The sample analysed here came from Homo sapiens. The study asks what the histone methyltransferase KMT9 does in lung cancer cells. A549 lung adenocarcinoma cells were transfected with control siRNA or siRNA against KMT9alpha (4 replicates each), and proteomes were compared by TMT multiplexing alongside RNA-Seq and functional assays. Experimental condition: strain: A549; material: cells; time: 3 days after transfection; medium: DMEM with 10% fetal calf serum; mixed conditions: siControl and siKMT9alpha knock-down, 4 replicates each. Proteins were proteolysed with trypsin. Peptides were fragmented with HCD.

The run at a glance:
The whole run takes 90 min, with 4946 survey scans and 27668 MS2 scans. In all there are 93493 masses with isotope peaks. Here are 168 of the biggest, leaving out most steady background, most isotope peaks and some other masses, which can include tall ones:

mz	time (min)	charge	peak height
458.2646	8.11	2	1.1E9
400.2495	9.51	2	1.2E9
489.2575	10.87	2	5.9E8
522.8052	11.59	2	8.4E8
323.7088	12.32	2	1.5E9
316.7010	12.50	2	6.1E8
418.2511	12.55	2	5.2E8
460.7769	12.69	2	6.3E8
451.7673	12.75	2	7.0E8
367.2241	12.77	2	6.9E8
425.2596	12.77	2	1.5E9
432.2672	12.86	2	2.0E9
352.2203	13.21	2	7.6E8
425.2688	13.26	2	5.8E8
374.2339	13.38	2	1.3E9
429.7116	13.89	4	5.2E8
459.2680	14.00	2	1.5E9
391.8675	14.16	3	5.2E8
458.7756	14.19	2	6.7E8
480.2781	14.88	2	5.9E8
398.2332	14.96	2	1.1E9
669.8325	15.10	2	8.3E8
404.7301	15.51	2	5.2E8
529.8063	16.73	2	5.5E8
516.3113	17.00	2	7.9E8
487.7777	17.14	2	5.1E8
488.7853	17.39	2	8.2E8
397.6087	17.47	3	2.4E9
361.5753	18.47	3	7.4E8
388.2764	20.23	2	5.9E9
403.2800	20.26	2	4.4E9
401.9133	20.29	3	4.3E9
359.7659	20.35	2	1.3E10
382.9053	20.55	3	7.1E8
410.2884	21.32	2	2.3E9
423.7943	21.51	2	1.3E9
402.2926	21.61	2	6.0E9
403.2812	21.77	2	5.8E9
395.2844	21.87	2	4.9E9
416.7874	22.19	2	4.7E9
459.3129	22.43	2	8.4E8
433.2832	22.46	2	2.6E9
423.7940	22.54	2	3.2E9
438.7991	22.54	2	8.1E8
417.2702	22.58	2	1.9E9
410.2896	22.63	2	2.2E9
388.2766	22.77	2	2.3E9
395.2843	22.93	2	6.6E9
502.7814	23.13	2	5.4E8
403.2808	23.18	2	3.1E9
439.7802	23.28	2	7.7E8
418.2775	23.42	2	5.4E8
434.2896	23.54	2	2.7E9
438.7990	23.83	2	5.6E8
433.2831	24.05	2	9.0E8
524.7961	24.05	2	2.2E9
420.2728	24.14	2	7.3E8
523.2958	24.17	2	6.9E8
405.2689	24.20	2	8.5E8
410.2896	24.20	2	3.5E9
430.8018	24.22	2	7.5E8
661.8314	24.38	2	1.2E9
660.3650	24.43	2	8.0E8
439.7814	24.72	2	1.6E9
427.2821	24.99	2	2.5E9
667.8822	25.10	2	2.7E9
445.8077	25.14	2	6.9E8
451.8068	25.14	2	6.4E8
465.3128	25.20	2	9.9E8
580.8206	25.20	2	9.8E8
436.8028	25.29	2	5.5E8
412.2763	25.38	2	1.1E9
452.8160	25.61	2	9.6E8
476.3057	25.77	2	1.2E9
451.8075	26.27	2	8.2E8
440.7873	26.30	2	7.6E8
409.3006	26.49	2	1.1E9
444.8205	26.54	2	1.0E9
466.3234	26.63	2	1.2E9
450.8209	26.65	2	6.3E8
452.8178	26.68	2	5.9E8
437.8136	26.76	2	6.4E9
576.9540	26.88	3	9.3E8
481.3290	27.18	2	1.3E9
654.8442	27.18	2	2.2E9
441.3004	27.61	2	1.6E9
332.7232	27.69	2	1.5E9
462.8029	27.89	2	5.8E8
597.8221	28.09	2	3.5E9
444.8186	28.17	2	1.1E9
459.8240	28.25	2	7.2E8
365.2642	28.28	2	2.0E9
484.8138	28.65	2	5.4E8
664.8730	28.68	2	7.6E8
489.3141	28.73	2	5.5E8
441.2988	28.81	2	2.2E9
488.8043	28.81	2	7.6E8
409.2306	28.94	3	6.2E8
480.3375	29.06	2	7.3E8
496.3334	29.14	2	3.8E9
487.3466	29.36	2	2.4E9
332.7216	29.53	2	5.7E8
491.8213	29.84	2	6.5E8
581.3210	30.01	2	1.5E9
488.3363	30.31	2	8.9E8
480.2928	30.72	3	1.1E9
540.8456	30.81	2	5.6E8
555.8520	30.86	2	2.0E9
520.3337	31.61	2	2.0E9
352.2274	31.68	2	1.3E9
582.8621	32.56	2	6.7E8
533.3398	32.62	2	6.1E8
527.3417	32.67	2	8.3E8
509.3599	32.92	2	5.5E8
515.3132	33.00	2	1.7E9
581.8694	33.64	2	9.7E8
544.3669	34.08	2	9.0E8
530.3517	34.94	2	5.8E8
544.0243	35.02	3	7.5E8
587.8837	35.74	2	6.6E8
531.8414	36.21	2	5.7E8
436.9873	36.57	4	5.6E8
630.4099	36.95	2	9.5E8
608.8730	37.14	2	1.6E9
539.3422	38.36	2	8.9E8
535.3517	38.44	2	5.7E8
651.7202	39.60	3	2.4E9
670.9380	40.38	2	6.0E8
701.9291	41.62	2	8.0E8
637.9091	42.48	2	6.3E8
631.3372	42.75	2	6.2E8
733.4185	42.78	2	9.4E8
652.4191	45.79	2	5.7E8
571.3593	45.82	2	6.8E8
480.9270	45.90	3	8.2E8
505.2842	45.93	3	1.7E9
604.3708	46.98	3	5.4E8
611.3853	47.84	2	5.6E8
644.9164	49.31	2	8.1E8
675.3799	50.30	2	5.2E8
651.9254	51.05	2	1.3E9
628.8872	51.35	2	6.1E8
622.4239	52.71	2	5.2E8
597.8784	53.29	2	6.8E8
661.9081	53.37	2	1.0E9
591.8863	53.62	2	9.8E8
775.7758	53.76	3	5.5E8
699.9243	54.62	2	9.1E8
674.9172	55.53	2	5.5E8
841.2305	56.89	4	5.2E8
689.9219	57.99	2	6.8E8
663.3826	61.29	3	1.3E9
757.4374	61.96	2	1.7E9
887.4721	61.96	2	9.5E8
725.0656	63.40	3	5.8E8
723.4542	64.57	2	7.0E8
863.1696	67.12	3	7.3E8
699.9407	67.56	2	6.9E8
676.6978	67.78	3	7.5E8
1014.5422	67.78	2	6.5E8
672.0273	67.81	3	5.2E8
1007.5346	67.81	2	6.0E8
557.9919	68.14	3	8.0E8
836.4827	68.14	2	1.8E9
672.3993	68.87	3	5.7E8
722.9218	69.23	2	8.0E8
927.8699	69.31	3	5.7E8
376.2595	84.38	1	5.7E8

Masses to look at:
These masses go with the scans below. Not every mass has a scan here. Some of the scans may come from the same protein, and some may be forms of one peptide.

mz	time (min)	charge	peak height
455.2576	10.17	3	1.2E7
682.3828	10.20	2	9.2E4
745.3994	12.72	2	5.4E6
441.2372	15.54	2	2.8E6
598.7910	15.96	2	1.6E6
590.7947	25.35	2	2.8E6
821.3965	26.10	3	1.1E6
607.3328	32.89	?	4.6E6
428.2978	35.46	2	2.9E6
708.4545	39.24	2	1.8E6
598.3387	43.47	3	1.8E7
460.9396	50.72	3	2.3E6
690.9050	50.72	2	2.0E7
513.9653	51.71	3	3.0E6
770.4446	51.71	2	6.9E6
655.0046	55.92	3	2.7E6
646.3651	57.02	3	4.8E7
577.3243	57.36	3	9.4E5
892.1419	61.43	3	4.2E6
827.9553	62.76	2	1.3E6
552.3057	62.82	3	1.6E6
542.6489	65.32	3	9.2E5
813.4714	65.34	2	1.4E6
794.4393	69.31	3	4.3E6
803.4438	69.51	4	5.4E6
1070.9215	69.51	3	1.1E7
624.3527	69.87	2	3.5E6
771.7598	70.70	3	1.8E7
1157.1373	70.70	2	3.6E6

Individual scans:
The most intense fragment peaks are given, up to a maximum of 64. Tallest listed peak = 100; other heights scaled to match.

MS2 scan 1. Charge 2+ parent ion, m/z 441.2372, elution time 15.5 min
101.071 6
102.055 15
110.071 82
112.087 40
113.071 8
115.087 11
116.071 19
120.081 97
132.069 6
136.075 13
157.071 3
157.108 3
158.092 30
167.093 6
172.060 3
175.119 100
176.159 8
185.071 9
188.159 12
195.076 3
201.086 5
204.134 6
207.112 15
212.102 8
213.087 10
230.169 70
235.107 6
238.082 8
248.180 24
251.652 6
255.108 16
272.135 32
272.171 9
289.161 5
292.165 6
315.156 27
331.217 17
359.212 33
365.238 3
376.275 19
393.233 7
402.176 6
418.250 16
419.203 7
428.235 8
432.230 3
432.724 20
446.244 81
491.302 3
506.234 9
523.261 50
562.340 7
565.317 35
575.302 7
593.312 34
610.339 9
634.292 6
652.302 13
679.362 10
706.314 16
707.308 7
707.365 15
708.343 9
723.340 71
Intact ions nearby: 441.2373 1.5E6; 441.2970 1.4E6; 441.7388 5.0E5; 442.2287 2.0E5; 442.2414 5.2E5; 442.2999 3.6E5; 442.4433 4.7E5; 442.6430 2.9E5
Assignment: not identified

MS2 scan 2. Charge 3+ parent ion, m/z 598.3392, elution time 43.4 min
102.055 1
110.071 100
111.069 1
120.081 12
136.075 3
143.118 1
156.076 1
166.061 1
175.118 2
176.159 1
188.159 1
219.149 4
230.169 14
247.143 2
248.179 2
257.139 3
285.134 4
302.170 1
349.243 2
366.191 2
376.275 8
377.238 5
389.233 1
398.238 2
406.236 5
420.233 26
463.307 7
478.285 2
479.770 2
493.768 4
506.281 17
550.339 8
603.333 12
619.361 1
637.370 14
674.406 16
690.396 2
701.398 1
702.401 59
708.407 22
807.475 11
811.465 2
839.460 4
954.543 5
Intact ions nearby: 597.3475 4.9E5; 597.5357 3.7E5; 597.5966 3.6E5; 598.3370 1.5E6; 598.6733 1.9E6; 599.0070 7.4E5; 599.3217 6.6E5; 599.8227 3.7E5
Assignment: (+229.16)-FEPVHFVASSSK(+229.16)
Match confidence: 0.99
Protein: NF-kappa-B-repressing factor (NKRF, O15226)
What each peak is:
110.071,immonium H
702.401,b4
420.233,b5(2+)
708.407,y5
506.281,b2
674.406,a4
230.169,intact tag
637.370,y4
120.081,immonium F
603.333,b3
807.475,y6
550.339,y3
376.275,y1
463.307,y2
377.238,b1
954.543,y7
493.768,b6(2+)
839.460,b5
219.149,internal FV-28
285.134,internal HF
257.139,internal HF-28
811.465,a5
247.143,internal FV
690.396,y5-18
478.285,a2
349.243,a1
619.361,y4-18
102.055,immonium E

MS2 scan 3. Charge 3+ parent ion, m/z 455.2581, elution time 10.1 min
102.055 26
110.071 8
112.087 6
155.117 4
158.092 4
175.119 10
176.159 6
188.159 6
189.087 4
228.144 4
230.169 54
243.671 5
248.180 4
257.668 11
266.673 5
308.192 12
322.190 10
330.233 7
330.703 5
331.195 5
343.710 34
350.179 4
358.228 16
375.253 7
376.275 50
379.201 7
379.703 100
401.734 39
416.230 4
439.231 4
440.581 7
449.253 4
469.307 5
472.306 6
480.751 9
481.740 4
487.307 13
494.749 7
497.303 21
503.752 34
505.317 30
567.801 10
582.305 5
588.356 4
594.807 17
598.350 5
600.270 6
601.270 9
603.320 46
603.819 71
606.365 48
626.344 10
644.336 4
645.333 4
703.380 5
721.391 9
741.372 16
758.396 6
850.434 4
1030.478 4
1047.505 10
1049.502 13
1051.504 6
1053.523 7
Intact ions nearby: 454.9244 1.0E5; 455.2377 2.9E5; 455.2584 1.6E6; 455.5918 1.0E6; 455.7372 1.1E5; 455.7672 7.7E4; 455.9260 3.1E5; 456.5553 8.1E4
Assignment: (+229.16)-QREDTEK(+229.16)
Match confidence: 0.99
Protein: Huntingtin-interacting protein 1 (HIP1, O00291)
What each peak is:
379.703,b4(2+)
230.169,intact tag
376.275,y1
606.365,y3
505.317,y2
102.055,immonium E
497.303,b2-17
741.372,b4-17
358.228,b1
487.307,y2-18
257.668,b2(2+)
322.190,b3(2+)
626.344,b3-17
721.391,y4
494.749,b6(2+)
330.233,a1
112.087,immonium R-17
758.396,b4
703.380,y4-18
449.253,prec-18(3+)
850.434,y5
588.356,y3-18

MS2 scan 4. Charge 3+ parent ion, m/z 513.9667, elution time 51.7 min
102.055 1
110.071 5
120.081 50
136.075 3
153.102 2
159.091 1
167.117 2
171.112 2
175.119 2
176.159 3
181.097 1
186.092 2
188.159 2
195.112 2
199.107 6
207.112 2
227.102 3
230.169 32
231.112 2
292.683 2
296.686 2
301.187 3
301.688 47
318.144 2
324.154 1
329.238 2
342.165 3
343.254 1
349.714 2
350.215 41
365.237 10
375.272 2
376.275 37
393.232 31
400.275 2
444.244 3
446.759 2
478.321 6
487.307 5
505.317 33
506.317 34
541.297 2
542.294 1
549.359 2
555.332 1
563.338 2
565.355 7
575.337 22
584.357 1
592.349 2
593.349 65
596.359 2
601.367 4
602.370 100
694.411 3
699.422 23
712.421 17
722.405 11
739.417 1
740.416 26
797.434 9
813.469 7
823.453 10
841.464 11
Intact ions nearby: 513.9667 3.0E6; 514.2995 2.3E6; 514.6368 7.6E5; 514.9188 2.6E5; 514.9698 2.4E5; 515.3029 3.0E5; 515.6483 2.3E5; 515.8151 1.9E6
Assignment: (+229.16)-YLSFTPPEK(+229.16)
Match confidence: 0.99
Protein: Serine/threonine-protein kinase PAK 2 (PAK2, Q13177)
What each peak is:
602.370,y3
593.349,b3
120.081,immonium F
301.688,y3(2+)
350.215,y4(2+)
376.275,y1
506.317,b2
505.317,y2
230.169,intact tag
393.232,b1
740.416,b4
699.422,y4
575.337,b3-18
712.421,a4
722.405,b4-18
841.464,b5
823.453,b5-18
365.237,a1
813.469,a5
565.355,a3
199.107,internal TP
478.321,a2
487.307,y2-18
136.075,immonium Y
227.102,internal PE
195.112,internal PP
171.112,internal TP-28
292.683,y3-18(2+)
167.117,internal PP-28
102.055,immonium E
584.357,y3-18
324.154,internal PPE
181.097,internal TP-18

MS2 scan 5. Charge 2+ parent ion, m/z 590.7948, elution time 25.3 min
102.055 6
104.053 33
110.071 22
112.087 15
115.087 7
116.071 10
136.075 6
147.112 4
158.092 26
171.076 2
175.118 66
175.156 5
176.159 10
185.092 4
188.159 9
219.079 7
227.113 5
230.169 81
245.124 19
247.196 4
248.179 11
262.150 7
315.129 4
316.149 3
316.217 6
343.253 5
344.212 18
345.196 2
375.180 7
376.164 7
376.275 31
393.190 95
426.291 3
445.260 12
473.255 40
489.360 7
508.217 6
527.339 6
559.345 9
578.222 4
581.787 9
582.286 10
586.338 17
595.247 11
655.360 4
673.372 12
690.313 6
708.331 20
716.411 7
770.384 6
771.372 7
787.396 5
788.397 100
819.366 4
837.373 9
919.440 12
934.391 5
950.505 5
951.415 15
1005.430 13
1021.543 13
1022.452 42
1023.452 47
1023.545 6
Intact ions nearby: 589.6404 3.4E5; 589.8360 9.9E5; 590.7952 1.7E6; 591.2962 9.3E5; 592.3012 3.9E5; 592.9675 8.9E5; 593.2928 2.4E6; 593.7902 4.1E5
Assignment: (+229.16)-NELSDMSR
Match confidence: 0.99
Protein: Huntingtin-interacting protein 1 (HIP1, O00291)
What each peak is:
788.397,b5
393.190,y3
230.169,intact tag
175.118,y1
473.255,b2
104.053,immonium M
158.092,y1-17
708.331,y6
245.124,y2-17
344.212,b1
586.338,b3
112.087,immonium R-17
445.260,a2
673.372,b4
919.440,b6
595.247,y5
582.286,prec-17(2+)
581.787,prec-18(2+)
837.373,y7
376.164,y3-17
771.372,b5-17
219.079,internal MS
262.150,y2
375.180,y3-18
508.217,y4
102.055,immonium E
316.217,a1
770.384,b5-18
819.366,y7-18
655.360,b4-18
578.222,y5-17
316.149,internal LSD

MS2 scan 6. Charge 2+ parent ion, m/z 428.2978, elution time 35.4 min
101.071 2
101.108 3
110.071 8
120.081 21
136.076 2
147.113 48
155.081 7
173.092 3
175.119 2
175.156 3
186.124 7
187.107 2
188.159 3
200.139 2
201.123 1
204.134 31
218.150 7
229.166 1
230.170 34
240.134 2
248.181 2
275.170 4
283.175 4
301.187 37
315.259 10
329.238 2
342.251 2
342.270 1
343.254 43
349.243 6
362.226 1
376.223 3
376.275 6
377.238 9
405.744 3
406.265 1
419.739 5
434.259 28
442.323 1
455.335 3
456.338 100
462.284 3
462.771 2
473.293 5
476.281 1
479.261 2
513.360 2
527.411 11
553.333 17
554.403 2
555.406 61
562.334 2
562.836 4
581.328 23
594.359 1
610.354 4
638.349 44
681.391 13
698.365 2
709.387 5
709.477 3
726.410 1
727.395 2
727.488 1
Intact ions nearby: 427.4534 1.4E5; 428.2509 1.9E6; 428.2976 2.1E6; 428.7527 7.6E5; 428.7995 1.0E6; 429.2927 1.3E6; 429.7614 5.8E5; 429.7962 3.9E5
Assignment: not identified

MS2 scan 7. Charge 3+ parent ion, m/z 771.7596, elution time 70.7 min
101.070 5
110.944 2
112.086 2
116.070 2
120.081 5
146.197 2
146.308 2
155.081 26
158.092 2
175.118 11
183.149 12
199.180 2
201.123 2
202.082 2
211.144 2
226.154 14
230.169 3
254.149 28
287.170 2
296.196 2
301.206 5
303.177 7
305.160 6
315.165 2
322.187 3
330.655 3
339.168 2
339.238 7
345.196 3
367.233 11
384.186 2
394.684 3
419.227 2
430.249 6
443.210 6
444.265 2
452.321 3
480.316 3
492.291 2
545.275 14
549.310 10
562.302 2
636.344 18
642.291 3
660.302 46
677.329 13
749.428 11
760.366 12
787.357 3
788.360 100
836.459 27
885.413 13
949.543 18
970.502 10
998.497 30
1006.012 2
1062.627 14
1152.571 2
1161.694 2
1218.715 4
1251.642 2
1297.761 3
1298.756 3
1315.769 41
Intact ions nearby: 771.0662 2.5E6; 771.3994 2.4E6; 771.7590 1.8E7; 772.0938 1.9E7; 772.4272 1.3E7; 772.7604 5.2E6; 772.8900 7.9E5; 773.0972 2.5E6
Assignment: (+229.16)-AEDDQPLPGVLLSLSGGLFR
Match confidence: 0.99
Protein: BOS complex subunit NOMO1 (NOMO1, Q15155) (or a close relative)
What each peak is:
788.360,b5
660.302,b4
1315.769,y13
998.497,b7
254.149,internal PGV
836.459,y8
155.081,internal PG
949.543,y9
636.344,y6
545.275,b3
1062.627,y10
885.413,b6
760.366,a5
183.149,internal PL-28
175.118,y1
749.428,y7
367.233,internal LPGV
970.502,a7
549.310,y5
430.249,b2
305.160,y2-17
301.206,b1
120.081,immonium F
101.070,immonium Q
1218.715,y12
230.169,intact tag
642.291,b4-18
1298.756,y13-18+i
480.316,internal PGVLL
322.187,y2
1297.761,y13-18
492.291,y4
315.165,internal LSGG
1152.571,b9
211.144,internal PL
158.092,y1-17
201.123,internal LS
1161.694,y11
1251.642,b10
112.086,immonium R-17
202.082,internal SGG

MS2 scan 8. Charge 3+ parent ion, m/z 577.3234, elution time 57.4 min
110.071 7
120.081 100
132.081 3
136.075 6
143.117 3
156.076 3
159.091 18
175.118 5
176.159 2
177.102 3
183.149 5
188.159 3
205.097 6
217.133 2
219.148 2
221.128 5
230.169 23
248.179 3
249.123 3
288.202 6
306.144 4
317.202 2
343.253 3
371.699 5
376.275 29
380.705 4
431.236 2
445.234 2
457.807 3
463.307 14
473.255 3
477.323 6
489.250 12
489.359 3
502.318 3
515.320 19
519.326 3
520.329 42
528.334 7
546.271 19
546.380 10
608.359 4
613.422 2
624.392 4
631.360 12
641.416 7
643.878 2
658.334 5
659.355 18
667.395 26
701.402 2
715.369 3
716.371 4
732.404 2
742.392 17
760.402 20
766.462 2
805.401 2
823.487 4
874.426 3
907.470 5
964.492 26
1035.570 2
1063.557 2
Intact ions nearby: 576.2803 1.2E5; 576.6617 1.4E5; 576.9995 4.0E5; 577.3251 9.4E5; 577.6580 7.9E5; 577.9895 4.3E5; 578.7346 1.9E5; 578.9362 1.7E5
Assignment: (+229.16)-SGDGITFGVFGSK(+229.16)
Match confidence: 0.99
Protein: Nibrin (NBN, O60934)
What each peak is:
120.081,immonium F
520.329,y3
376.275,y1
667.395,y4
964.492,b8
230.169,intact tag
760.402,b6
546.271,b4
659.355,b5
742.392,b6-18
463.307,y2
631.360,a5
489.250,b3
205.097,internal FG
907.470,b7
221.128,internal TF-28
823.487,y6
306.144,internal TFG
502.318,y3-18
249.123,internal TF
177.102,internal FG-28
766.462,y5
1063.557,b9
732.404,a6
317.202,b1
1035.570,a9

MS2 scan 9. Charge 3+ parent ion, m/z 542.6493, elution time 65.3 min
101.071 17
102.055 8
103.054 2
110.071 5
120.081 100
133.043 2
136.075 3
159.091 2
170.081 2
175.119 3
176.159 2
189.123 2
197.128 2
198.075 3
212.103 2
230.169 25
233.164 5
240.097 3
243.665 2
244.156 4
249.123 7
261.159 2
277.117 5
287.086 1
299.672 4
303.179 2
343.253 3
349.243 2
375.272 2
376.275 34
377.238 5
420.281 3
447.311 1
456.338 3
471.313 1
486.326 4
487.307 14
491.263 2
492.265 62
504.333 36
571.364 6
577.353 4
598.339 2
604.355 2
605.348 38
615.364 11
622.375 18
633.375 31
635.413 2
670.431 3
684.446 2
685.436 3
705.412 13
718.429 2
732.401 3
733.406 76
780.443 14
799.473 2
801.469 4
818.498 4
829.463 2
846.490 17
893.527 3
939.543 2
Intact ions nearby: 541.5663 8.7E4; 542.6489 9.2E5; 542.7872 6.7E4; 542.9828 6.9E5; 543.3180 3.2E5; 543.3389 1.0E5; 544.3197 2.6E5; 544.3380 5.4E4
Assignment: (+229.16)-FDLQLFEQK(+229.16)
Match confidence: 0.99
Protein: Intersectin-2 (ITSN2, Q9NZM3)
What each peak is:
120.081,immonium F
733.406,b4
492.265,b2
605.348,b3
504.333,y2
376.275,y1
633.375,y3
230.169,intact tag
101.071,immonium Q
846.490,b5
780.443,y4
487.307,y2-17
705.412,a4
615.364,y3-18
102.055,immonium E
249.123,internal FE-28
377.238,b1
277.117,internal FE
233.164,internal LF-28
577.353,a3
818.498,a5
244.156,y2-17(2+)
486.326,y2-18
893.527,y5
349.243,a1
261.159,internal LF
829.463,b5-17

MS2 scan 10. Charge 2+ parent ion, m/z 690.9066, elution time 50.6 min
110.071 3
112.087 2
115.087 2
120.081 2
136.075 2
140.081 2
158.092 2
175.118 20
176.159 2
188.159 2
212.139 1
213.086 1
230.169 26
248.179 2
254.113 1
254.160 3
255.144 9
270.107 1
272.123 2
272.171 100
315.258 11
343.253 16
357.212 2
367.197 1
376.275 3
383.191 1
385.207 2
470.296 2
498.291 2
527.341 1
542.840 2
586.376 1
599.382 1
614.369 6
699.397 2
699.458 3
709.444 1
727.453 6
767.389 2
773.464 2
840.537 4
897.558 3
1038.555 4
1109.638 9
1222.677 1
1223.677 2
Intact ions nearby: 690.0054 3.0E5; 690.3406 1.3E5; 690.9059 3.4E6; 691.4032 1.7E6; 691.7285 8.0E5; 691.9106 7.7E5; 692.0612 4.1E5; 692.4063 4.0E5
Assignment: (+229.16)-LPSSLLGPDPR
Match confidence: 0.99
Protein: LEM domain-containing protein 2 (LEMD2, Q8NC56)
What each peak is:
272.171,y2
230.169,intact tag
175.118,y1
343.253,b1
315.258,a1
255.144,y2-17
1109.638,b9
727.453,b5
614.369,b4
1038.555,y10
840.537,b6
254.160,y2-18
699.458,a5
897.558,b7
385.207,internal PSSL
112.087,immonium R-17
158.092,y1-17
272.123,internal PSS
498.291,internal PSSLL
586.376,a4
254.113,internal PSS-18
527.341,b3
213.086,internal PD
709.444,b5-18
383.191,internal LGPD
270.107,internal GPD

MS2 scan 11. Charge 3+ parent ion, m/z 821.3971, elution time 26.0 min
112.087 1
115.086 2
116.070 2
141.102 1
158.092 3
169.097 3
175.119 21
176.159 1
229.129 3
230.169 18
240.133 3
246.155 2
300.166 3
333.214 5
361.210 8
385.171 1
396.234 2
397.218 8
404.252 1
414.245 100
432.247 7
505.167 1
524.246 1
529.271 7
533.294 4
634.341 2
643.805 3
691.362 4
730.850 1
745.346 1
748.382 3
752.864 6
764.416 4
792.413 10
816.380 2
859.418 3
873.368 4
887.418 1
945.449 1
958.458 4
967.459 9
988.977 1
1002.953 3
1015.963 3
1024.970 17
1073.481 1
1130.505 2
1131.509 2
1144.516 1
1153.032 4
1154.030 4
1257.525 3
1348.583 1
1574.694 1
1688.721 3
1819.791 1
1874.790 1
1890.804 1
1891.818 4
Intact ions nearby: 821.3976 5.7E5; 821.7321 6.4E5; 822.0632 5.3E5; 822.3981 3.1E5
Assignment: (+229.16)-MATTGTPTADRGDAAATDDPAAR
Match confidence: 0.99
Protein: Dipeptidyl peptidase 9 (DPP9, Q86TI2)
What each peak is:
414.245,y4
175.119,y1
230.169,intact tag
1024.970,b19(2+)
792.413,b6
967.459,b18(2+)
361.210,b1
397.218,y4-17
529.271,y5
432.247,b2
752.864,b13(2+)
333.214,a1
958.458,y10
691.362,b5
764.416,a6
533.294,b3
169.097,internal PA
240.133,internal PAA
643.805,y13(2+)
229.129,y2-17
859.418,b16(2+)
1015.963,y21(2+)
300.166,y3-17
158.092,y1-17
816.380,y8
246.155,y2
1131.509,y12+i
634.341,b4
396.234,y4-18
1130.505,y12
1073.481,y11
141.102,internal PA-28
887.418,y9
404.252,a2
745.346,y7
112.087,immonium R-17
385.171,internal PTAD

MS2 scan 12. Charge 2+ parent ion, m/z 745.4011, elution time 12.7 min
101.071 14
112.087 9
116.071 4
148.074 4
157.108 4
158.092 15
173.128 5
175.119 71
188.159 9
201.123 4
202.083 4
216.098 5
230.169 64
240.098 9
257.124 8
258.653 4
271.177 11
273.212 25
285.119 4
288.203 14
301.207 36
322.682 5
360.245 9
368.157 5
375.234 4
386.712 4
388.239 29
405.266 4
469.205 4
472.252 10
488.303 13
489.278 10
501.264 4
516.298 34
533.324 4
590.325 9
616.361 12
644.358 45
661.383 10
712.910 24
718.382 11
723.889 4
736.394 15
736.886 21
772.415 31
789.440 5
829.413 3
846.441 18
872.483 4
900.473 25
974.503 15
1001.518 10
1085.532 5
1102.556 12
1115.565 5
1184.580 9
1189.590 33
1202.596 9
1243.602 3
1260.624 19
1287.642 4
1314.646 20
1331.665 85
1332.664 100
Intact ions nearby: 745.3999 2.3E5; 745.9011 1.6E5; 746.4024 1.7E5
Assignment: (+229.16)-ASQQQQTNSIR
Match confidence: 0.99
Protein: Nibrin (NBN, O60934)
What each peak is:
175.119,y1
230.169,intact tag
644.358,b4
301.207,b1
516.298,b3
1189.590,y10
772.415,b5
388.239,b2
900.473,b6
273.212,a1
736.886,prec-17(2+)
846.441,y7
974.503,y8
736.394,prec-18(2+)
158.092,y1-17
101.071,immonium Q
288.203,y2
488.303,a3
616.361,a4
1102.556,y9
718.382,y6
271.177,y2-17
489.278,y4
472.252,y4-17
1001.518,b7
360.245,a2
112.087,immonium R-17
1184.580,b9-18
1202.596,b9
590.325,y5
257.124,internal QQ
216.098,internal SQ
1085.532,y9-17
1115.565,b8
173.128,internal SI-28
375.234,y3
201.123,internal SI
202.083,internal NS
157.108,y1-18
872.483,a6
829.413,y7-17

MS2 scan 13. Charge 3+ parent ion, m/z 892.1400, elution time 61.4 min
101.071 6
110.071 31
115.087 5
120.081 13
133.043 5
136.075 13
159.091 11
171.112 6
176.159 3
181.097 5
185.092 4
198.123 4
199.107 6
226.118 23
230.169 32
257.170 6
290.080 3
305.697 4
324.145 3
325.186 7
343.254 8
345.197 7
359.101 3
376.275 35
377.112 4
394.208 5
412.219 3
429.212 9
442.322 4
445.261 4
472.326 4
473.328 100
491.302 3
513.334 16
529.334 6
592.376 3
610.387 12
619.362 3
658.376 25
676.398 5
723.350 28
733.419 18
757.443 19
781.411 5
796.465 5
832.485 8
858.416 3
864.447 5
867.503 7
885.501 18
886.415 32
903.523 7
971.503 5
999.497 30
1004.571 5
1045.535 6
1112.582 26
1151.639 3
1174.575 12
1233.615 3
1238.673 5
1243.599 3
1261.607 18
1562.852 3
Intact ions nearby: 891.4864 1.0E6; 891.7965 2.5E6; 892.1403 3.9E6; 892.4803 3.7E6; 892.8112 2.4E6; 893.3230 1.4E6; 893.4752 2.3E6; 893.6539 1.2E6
Assignment: (+229.16)-SQYDYILPQVSFTAVGYHK(+229.16)
Match confidence: 0.90
Protein: BOS complex subunit NOMO1 (NOMO1, Q15155) (or a close relative)
What each peak is:
376.275,y1
886.415,b5
230.169,intact tag
110.071,immonium H
999.497,b6
723.350,b4
1112.582,b7
226.118,internal PQ
733.419,y4
513.334,y2
120.081,immonium F
136.075,immonium Y
832.485,y5
325.186,internal PQV
903.523,y6
171.112,internal AV
101.071,immonium Q
257.170,y2(2+)
1004.571,y7
1238.673,y9
971.503,a6
676.398,y3
445.261,b2
198.123,internal PQ-28
412.219,internal PQVS
858.416,a5
1151.639,y8
1562.852,y12

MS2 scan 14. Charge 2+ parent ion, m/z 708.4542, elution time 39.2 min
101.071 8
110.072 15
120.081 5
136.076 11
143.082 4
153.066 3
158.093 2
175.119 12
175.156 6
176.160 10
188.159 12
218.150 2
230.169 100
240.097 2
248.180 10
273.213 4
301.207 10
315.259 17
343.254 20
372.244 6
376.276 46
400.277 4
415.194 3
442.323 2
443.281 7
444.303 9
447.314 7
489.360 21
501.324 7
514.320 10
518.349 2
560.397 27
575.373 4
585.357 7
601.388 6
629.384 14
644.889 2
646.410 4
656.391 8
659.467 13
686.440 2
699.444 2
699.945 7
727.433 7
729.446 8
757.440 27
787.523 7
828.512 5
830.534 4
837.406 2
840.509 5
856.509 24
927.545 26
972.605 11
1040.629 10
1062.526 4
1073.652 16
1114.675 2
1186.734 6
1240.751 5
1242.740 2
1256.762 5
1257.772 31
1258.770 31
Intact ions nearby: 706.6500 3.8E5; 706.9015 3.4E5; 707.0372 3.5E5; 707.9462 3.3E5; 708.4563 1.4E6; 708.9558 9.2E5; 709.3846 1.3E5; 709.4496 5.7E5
Assignment: (+229.16)-LTGQQVAIK(+229.16)
Match confidence: 0.99
Protein: Mitogen-activated protein kinase 7 (MAPK7, Q13164)
What each peak is:
230.169,intact tag
376.276,y1
757.440,b5
560.397,y3
927.545,b7
856.509,b6
489.360,y2
343.254,b1
315.259,a1
1073.652,y8
629.384,b4
659.467,y4
972.605,y7
1040.629,b8
444.303,b2
729.446,a5
101.071,immonium Q
787.523,y5
699.945,prec-17(2+)
501.324,b3
601.388,a4
828.512,a6
415.194,internal TGQQ
699.444,prec-18(2+)

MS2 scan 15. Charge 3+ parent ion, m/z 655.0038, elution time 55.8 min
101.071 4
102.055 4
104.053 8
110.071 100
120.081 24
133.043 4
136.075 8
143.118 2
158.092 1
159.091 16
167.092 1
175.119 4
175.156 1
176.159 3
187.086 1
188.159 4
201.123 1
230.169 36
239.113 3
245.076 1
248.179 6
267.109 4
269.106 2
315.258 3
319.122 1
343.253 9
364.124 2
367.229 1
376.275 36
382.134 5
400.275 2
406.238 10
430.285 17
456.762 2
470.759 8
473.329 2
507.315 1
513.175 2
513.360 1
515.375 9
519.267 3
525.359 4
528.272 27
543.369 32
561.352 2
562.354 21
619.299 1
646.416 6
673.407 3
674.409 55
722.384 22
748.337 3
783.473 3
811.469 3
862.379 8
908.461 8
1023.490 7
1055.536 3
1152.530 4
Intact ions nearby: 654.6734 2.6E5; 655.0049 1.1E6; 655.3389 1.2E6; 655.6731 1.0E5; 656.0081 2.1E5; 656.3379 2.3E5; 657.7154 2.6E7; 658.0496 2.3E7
Assignment: (+229.16)-ISIMHEDWC(+57.02)WK(+229.16)
Match confidence: 0.99
Protein: BOS complex subunit NOMO1 (NOMO1, Q15155) (or a close relative)
What each peak is:
110.071,immonium H
674.409,b4
230.169,intact tag
376.275,y1
543.369,b3
528.272,b7(2+)
722.384,y3
562.354,y2
430.285,b2
159.091,immonium W
406.238,b5(2+)
343.253,b1
515.375,a3
470.759,b6(2+)
104.053,immonium M
908.461,y4
1023.490,y5
646.416,a4
382.134,internal HED
1152.530,y6
267.109,internal HE
525.359,b3-18
102.055,immonium E
133.043,immonium C(cam)
315.258,a1
1055.536,b7
811.469,b5
239.113,internal HE-28
783.473,a5
519.267,b7-18(2+)
269.106,internal MH
364.124,internal HED-18
513.175,internal MHED
201.123,internal SI
245.076,internal ED

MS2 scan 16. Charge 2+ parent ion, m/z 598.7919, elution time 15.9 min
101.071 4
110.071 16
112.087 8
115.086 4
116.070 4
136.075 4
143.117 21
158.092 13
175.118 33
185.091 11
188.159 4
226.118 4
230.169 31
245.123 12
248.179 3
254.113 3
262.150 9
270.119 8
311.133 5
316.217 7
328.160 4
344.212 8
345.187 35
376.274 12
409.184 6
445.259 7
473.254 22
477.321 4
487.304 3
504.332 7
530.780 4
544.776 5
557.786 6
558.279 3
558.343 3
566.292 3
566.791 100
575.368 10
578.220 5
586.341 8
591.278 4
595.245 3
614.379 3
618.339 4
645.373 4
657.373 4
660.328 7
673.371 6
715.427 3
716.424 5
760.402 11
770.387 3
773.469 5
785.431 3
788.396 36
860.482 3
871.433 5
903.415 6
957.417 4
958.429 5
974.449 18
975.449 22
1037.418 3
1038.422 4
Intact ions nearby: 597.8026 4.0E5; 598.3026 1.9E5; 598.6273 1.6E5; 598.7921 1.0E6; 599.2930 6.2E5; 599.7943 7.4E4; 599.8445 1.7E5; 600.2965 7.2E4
Against scan 5, this peptide measures about 15.99 Da heavier. Shared peaks include scan 5's b1, b2, b3, b4, b5, y1 and y2. Moved by the same mass: that scan's y3 to 409.184.
Assignment: (+229.16)-NELSDM(+15.99)SR
Match confidence: 0.99
Protein: Huntingtin-interacting protein 1 (HIP1, O00291)
What each peak is:
566.791,prec-64(2+)
788.396,b5
345.187,y3-64
175.118,y1
230.169,intact tag
473.254,b2
158.092,y1-17
245.123,y2-17
760.402,a5
262.150,y2
344.212,b1
112.087,immonium R-17
586.341,b3
316.217,a1
660.328,y6-64
445.259,a2
409.184,y3
673.371,b4
871.433,b6-64
645.373,a4
558.343,a3
770.387,b5-18

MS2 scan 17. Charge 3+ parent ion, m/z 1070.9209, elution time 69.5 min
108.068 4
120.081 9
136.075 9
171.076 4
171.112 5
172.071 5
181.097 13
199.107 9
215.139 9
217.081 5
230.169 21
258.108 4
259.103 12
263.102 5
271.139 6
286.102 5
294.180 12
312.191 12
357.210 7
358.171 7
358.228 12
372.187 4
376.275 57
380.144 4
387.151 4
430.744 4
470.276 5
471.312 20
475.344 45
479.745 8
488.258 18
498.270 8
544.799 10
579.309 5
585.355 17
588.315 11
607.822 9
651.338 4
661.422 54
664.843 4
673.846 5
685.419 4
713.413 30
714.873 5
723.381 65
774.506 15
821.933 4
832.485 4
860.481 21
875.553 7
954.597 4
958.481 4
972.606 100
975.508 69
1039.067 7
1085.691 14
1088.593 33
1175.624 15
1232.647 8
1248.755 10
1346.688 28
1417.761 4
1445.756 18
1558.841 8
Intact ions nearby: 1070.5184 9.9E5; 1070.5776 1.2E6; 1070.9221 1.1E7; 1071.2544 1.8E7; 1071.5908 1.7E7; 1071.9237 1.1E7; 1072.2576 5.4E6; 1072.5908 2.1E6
Assignment: (+229.16)-QINQFDLSGNVITSSEYLPTLWVK(+229.16)
Match confidence: 0.99
Protein: BOS complex subunit NOMO1 (NOMO1, Q15155) (or a close relative)
What each peak is:
972.606,y6
975.508,b6
376.275,y1
661.422,y3
475.344,y2
1088.593,b7
713.413,b4
1346.688,b10
230.169,intact tag
860.481,b5
471.312,b2
1445.756,b11
585.355,b3
1175.624,b8
774.506,y4
1085.691,y7
181.097,internal PT-18
358.228,b1
312.191,internal LPT
259.103,internal SGN
294.180,internal LPT-18
1248.755,y8
120.081,immonium F
199.107,internal PT
136.075,immonium Y
215.139,internal IT
1232.647,b9
498.270,internal PTLW
1558.841,b12
875.553,y5
358.171,internal SGNV
271.139,internal GNV
172.071,internal GN
171.112,internal PT-28
263.102,internal FD
217.081,internal SE
958.481,b6-17
372.187,internal LSGN
685.419,a4
1417.761,a11
380.144,internal SEY
954.597,y6-18
832.485,a5

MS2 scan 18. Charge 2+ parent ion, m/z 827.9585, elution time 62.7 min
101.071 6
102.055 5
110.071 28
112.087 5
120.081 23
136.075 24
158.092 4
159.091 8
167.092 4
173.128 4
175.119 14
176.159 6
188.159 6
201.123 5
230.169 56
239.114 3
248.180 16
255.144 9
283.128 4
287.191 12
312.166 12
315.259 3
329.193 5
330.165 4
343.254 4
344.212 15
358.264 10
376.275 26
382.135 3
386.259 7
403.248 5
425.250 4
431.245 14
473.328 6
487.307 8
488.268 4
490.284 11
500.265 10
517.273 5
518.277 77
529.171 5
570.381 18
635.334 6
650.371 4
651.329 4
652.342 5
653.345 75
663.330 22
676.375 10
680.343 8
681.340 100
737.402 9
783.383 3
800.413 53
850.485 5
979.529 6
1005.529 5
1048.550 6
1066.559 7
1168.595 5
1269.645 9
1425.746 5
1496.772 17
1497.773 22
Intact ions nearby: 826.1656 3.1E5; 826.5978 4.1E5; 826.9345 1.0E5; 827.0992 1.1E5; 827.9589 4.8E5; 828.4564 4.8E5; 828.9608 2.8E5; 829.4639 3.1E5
Assignment: (+229.16)-GVTYSLESFLGPR
Match confidence: 0.90
Protein: Phosphatidylserine decarboxylase proenzyme, mitochondrial (PISD, Q9UG56)
What each peak is:
230.169,intact tag
136.075,immonium Y
120.081,immonium F
175.119,y1
312.166,y3-17
287.191,b1
676.375,y6
358.264,a2
737.402,b5
1269.645,y11
255.144,y2-17
487.307,b3
386.259,b2
1066.559,b8
979.529,b7
1048.550,b8-18
850.485,b6
329.193,y3
1005.529,y9
102.055,immonium E
1168.595,y10
112.087,immonium R-17
425.250,y4-17
650.371,b4
158.092,y1-17
330.165,internal SLE

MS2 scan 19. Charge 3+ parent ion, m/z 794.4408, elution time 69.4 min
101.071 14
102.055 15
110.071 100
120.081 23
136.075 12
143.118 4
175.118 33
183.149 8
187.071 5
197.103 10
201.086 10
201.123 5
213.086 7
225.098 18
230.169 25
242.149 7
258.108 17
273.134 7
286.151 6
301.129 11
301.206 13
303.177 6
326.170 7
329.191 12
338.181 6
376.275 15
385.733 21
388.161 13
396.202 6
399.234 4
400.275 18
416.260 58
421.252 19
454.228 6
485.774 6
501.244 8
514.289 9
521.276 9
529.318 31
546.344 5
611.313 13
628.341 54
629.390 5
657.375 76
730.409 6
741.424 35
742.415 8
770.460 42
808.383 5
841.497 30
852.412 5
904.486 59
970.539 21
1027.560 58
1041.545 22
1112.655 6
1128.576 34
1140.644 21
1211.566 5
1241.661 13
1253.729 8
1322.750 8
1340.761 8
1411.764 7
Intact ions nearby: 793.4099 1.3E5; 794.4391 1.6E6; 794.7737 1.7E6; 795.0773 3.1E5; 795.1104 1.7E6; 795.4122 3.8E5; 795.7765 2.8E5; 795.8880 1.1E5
Assignment: (+229.16)-AVEQLAEGLLSHYLPDLQR
Match confidence: 0.99
Protein: Biogenesis of lysosome-related organelles complex 1 subunit 6 (BLOC1S6, Q9UL45)
What each peak is:
110.071,immonium H
657.375,b4
904.486,y7
1027.560,b8
416.260,y3
628.341,y5
770.460,b5
741.424,y6
1128.576,y9
175.118,y1
529.318,b3
841.497,b6
230.169,intact tag
1041.545,y8
1140.644,b9
970.539,b7
225.098,internal SH
400.275,b2
258.108,internal EQ
102.055,immonium E
101.071,immonium Q
611.313,y5-17
388.161,internal SHY
1241.661,y10
301.206,b1
136.075,immonium Y
301.129,internal HY
197.103,internal SH-28
201.086,internal AE
521.276,y8(2+)
1340.761,b11
1322.750,b11-18
501.244,internal LSHY
1253.729,b10
326.170,internal LPD
242.149,internal QL
1411.764,y12
213.086,internal PD
273.134,internal HY-28
338.181,internal LSH
286.151,y2-17
454.228,internal PDLQ
730.409,b12-18(2+)
1112.655,a9
303.177,y2
187.071,internal EG
201.123,internal LS
399.234,y3-17

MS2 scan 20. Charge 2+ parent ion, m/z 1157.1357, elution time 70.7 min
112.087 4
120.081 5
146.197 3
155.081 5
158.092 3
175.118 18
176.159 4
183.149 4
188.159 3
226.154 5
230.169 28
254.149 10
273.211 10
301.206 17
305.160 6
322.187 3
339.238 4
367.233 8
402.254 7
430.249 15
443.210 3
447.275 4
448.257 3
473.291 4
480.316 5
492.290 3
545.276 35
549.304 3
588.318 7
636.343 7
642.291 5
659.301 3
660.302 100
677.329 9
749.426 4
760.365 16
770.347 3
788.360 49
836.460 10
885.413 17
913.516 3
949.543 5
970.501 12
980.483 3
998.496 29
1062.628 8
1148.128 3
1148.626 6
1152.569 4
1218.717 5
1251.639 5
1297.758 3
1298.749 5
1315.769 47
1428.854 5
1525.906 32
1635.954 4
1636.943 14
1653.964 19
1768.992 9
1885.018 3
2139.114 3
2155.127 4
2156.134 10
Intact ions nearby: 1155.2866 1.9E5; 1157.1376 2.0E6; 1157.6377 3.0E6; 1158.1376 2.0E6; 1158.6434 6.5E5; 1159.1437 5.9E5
The same neutral mass as scan 7, in a different charge state and at about the same time. Recurring here: scan 7's y4, y6, y7, y8, y9, y10, y12 and y13.
Assignment: (+229.16)-AEDDQPLPGVLLSLSGGLFR
Match confidence: 0.99
Protein: BOS complex subunit NOMO1 (NOMO1, Q15155) (or a close relative)
What each peak is:
660.302,b4
788.360,b5
1315.769,y13
545.276,b3
1525.906,y15
998.496,b7
230.169,intact tag
1653.964,y16
175.118,y1
301.206,b1
885.413,b6
760.365,a5
430.249,b2
1636.943,y16-17
970.501,a7
254.149,internal PGV
273.211,a1
836.460,y8
1768.992,y17
367.233,internal LPGV
1062.628,y10
636.343,y6
402.254,a2
305.160,y2-17
1148.626,prec-17(2+)
949.543,y9
120.081,immonium F
480.316,internal PGVLL
1428.854,y14
1251.639,b10
1218.717,y12
1298.749,y13-17
155.081,internal PG
642.291,b4-18
1635.954,y16-18
1152.569,b9
749.426,y7
112.087,immonium R-17
158.092,y1-17
492.290,y4
1297.758,y13-18
322.187,y2
770.347,b5-18
980.483,b7-18
1148.128,prec-18(2+)

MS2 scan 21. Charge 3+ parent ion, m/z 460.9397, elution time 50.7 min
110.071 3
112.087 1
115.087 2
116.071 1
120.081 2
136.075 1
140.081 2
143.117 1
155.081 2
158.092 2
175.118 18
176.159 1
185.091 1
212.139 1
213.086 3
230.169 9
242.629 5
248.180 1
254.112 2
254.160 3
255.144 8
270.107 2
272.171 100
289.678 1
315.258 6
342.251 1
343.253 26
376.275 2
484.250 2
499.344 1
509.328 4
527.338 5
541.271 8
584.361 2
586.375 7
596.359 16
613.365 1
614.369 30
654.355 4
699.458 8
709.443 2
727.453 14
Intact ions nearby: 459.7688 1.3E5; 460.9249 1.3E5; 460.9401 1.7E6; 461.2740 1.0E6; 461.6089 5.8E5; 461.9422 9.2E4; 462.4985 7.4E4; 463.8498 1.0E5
The same neutral mass as scan 10, in a different charge state and at about the same time. Shared peaks include that scan's b1, b3, b4, b5, y1 and y2.
Assignment: (+229.16)-LPSSLLGPDPR
Match confidence: 0.99
Protein: LEM domain-containing protein 2 (LEMD2, Q8NC56)
What each peak is:
272.171,y2
614.369,b4
343.253,b1
175.118,y1
596.359,b4-18
727.453,b5
230.169,intact tag
255.144,y2-17
541.271,y5
699.458,a5
586.375,a4
315.258,a1
242.629,y4(2+)
527.338,b3
654.355,y6
509.328,b3-18
213.086,internal PD
254.160,y2-18
709.443,b5-18
270.107,internal GPD
158.092,y1-17
484.250,y4
155.081,internal GP
112.087,immonium R-17
185.091,internal PS
499.344,a3

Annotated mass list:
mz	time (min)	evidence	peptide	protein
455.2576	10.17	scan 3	(+229.16)-QREDTEK(+229.16)	HIP1
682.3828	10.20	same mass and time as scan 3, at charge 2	(+229.16)-QREDTEK(+229.16)	HIP1
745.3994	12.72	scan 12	(+229.16)-ASQQQQTNSIR	NBN
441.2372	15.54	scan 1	unlabelled	-
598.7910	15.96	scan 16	(+229.16)-NELSDM(+15.99)SR	HIP1
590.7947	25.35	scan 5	(+229.16)-NELSDMSR	HIP1
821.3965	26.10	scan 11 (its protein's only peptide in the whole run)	(+229.16)-MATTGTPTADRGDAAATDDPAAR	DPP9 (rests on one peptide)
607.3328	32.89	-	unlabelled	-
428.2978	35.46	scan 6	unlabelled	-
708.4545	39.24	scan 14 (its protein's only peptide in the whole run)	(+229.16)-LTGQQVAIK(+229.16)	MAPK7 (rests on one peptide)
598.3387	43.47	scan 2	(+229.16)-FEPVHFVASSSK(+229.16)	NKRF
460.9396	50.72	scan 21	(+229.16)-LPSSLLGPDPR	LEMD2
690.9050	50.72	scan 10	(+229.16)-LPSSLLGPDPR	LEMD2
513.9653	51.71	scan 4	(+229.16)-YLSFTPPEK(+229.16)	PAK2
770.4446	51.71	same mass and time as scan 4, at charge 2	(+229.16)-YLSFTPPEK(+229.16)	PAK2
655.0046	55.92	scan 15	(+229.16)-ISIMHEDWC(+57.02)WK(+229.16)	NOMO1 (or a close relative)
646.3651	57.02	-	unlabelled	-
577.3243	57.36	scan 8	(+229.16)-SGDGITFGVFGSK(+229.16)	NBN
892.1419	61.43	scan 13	(+229.16)-SQYDYILPQVSFTAVGYHK(+229.16)	NOMO1 (or a close relative)
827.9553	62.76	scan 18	(+229.16)-GVTYSLESFLGPR	PISD
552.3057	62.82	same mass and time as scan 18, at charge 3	(+229.16)-GVTYSLESFLGPR	PISD
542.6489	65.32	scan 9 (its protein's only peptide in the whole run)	(+229.16)-FDLQLFEQK(+229.16)	ITSN2 (rests on one peptide)
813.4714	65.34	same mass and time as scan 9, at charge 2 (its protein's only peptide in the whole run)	(+229.16)-FDLQLFEQK(+229.16)	ITSN2 (rests on one peptide)
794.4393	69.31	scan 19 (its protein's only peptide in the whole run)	(+229.16)-AVEQLAEGLLSHYLPDLQR	BLOC1S6 (rests on one peptide)
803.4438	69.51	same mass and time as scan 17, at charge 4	(+229.16)-QINQFDLSGNVITSSEYLPTLWVK(+229.16)	NOMO1 (or a close relative)
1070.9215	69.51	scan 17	(+229.16)-QINQFDLSGNVITSSEYLPTLWVK(+229.16)	NOMO1 (or a close relative)
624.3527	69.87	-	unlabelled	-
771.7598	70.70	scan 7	(+229.16)-AEDDQPLPGVLLSLSGGLFR	NOMO1 (or a close relative)
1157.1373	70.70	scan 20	(+229.16)-AEDDQPLPGVLLSLSGGLFR	NOMO1 (or a close relative)

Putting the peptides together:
- Scans 3, 5 and 16: 2 peptides of Huntingtin-interacting protein 1 (HIP1, O00291). These scans cover residues 119-126 and 443-449 of its 1037 residues.
- Scans 7, 13, 15, 17 and 20: 4 peptides of BOS complex subunit NOMO1 (NOMO1, Q15155). These scans cover residues 557-567, 884-903, 1053-1076 and 1121-1139 of its 1222 residues. Each could also come from a close relative.
- Scans 8 and 12: 2 peptides of Nibrin (NBN, O60934). These scans cover residues 93-105 and 446-456 of its 754 residues.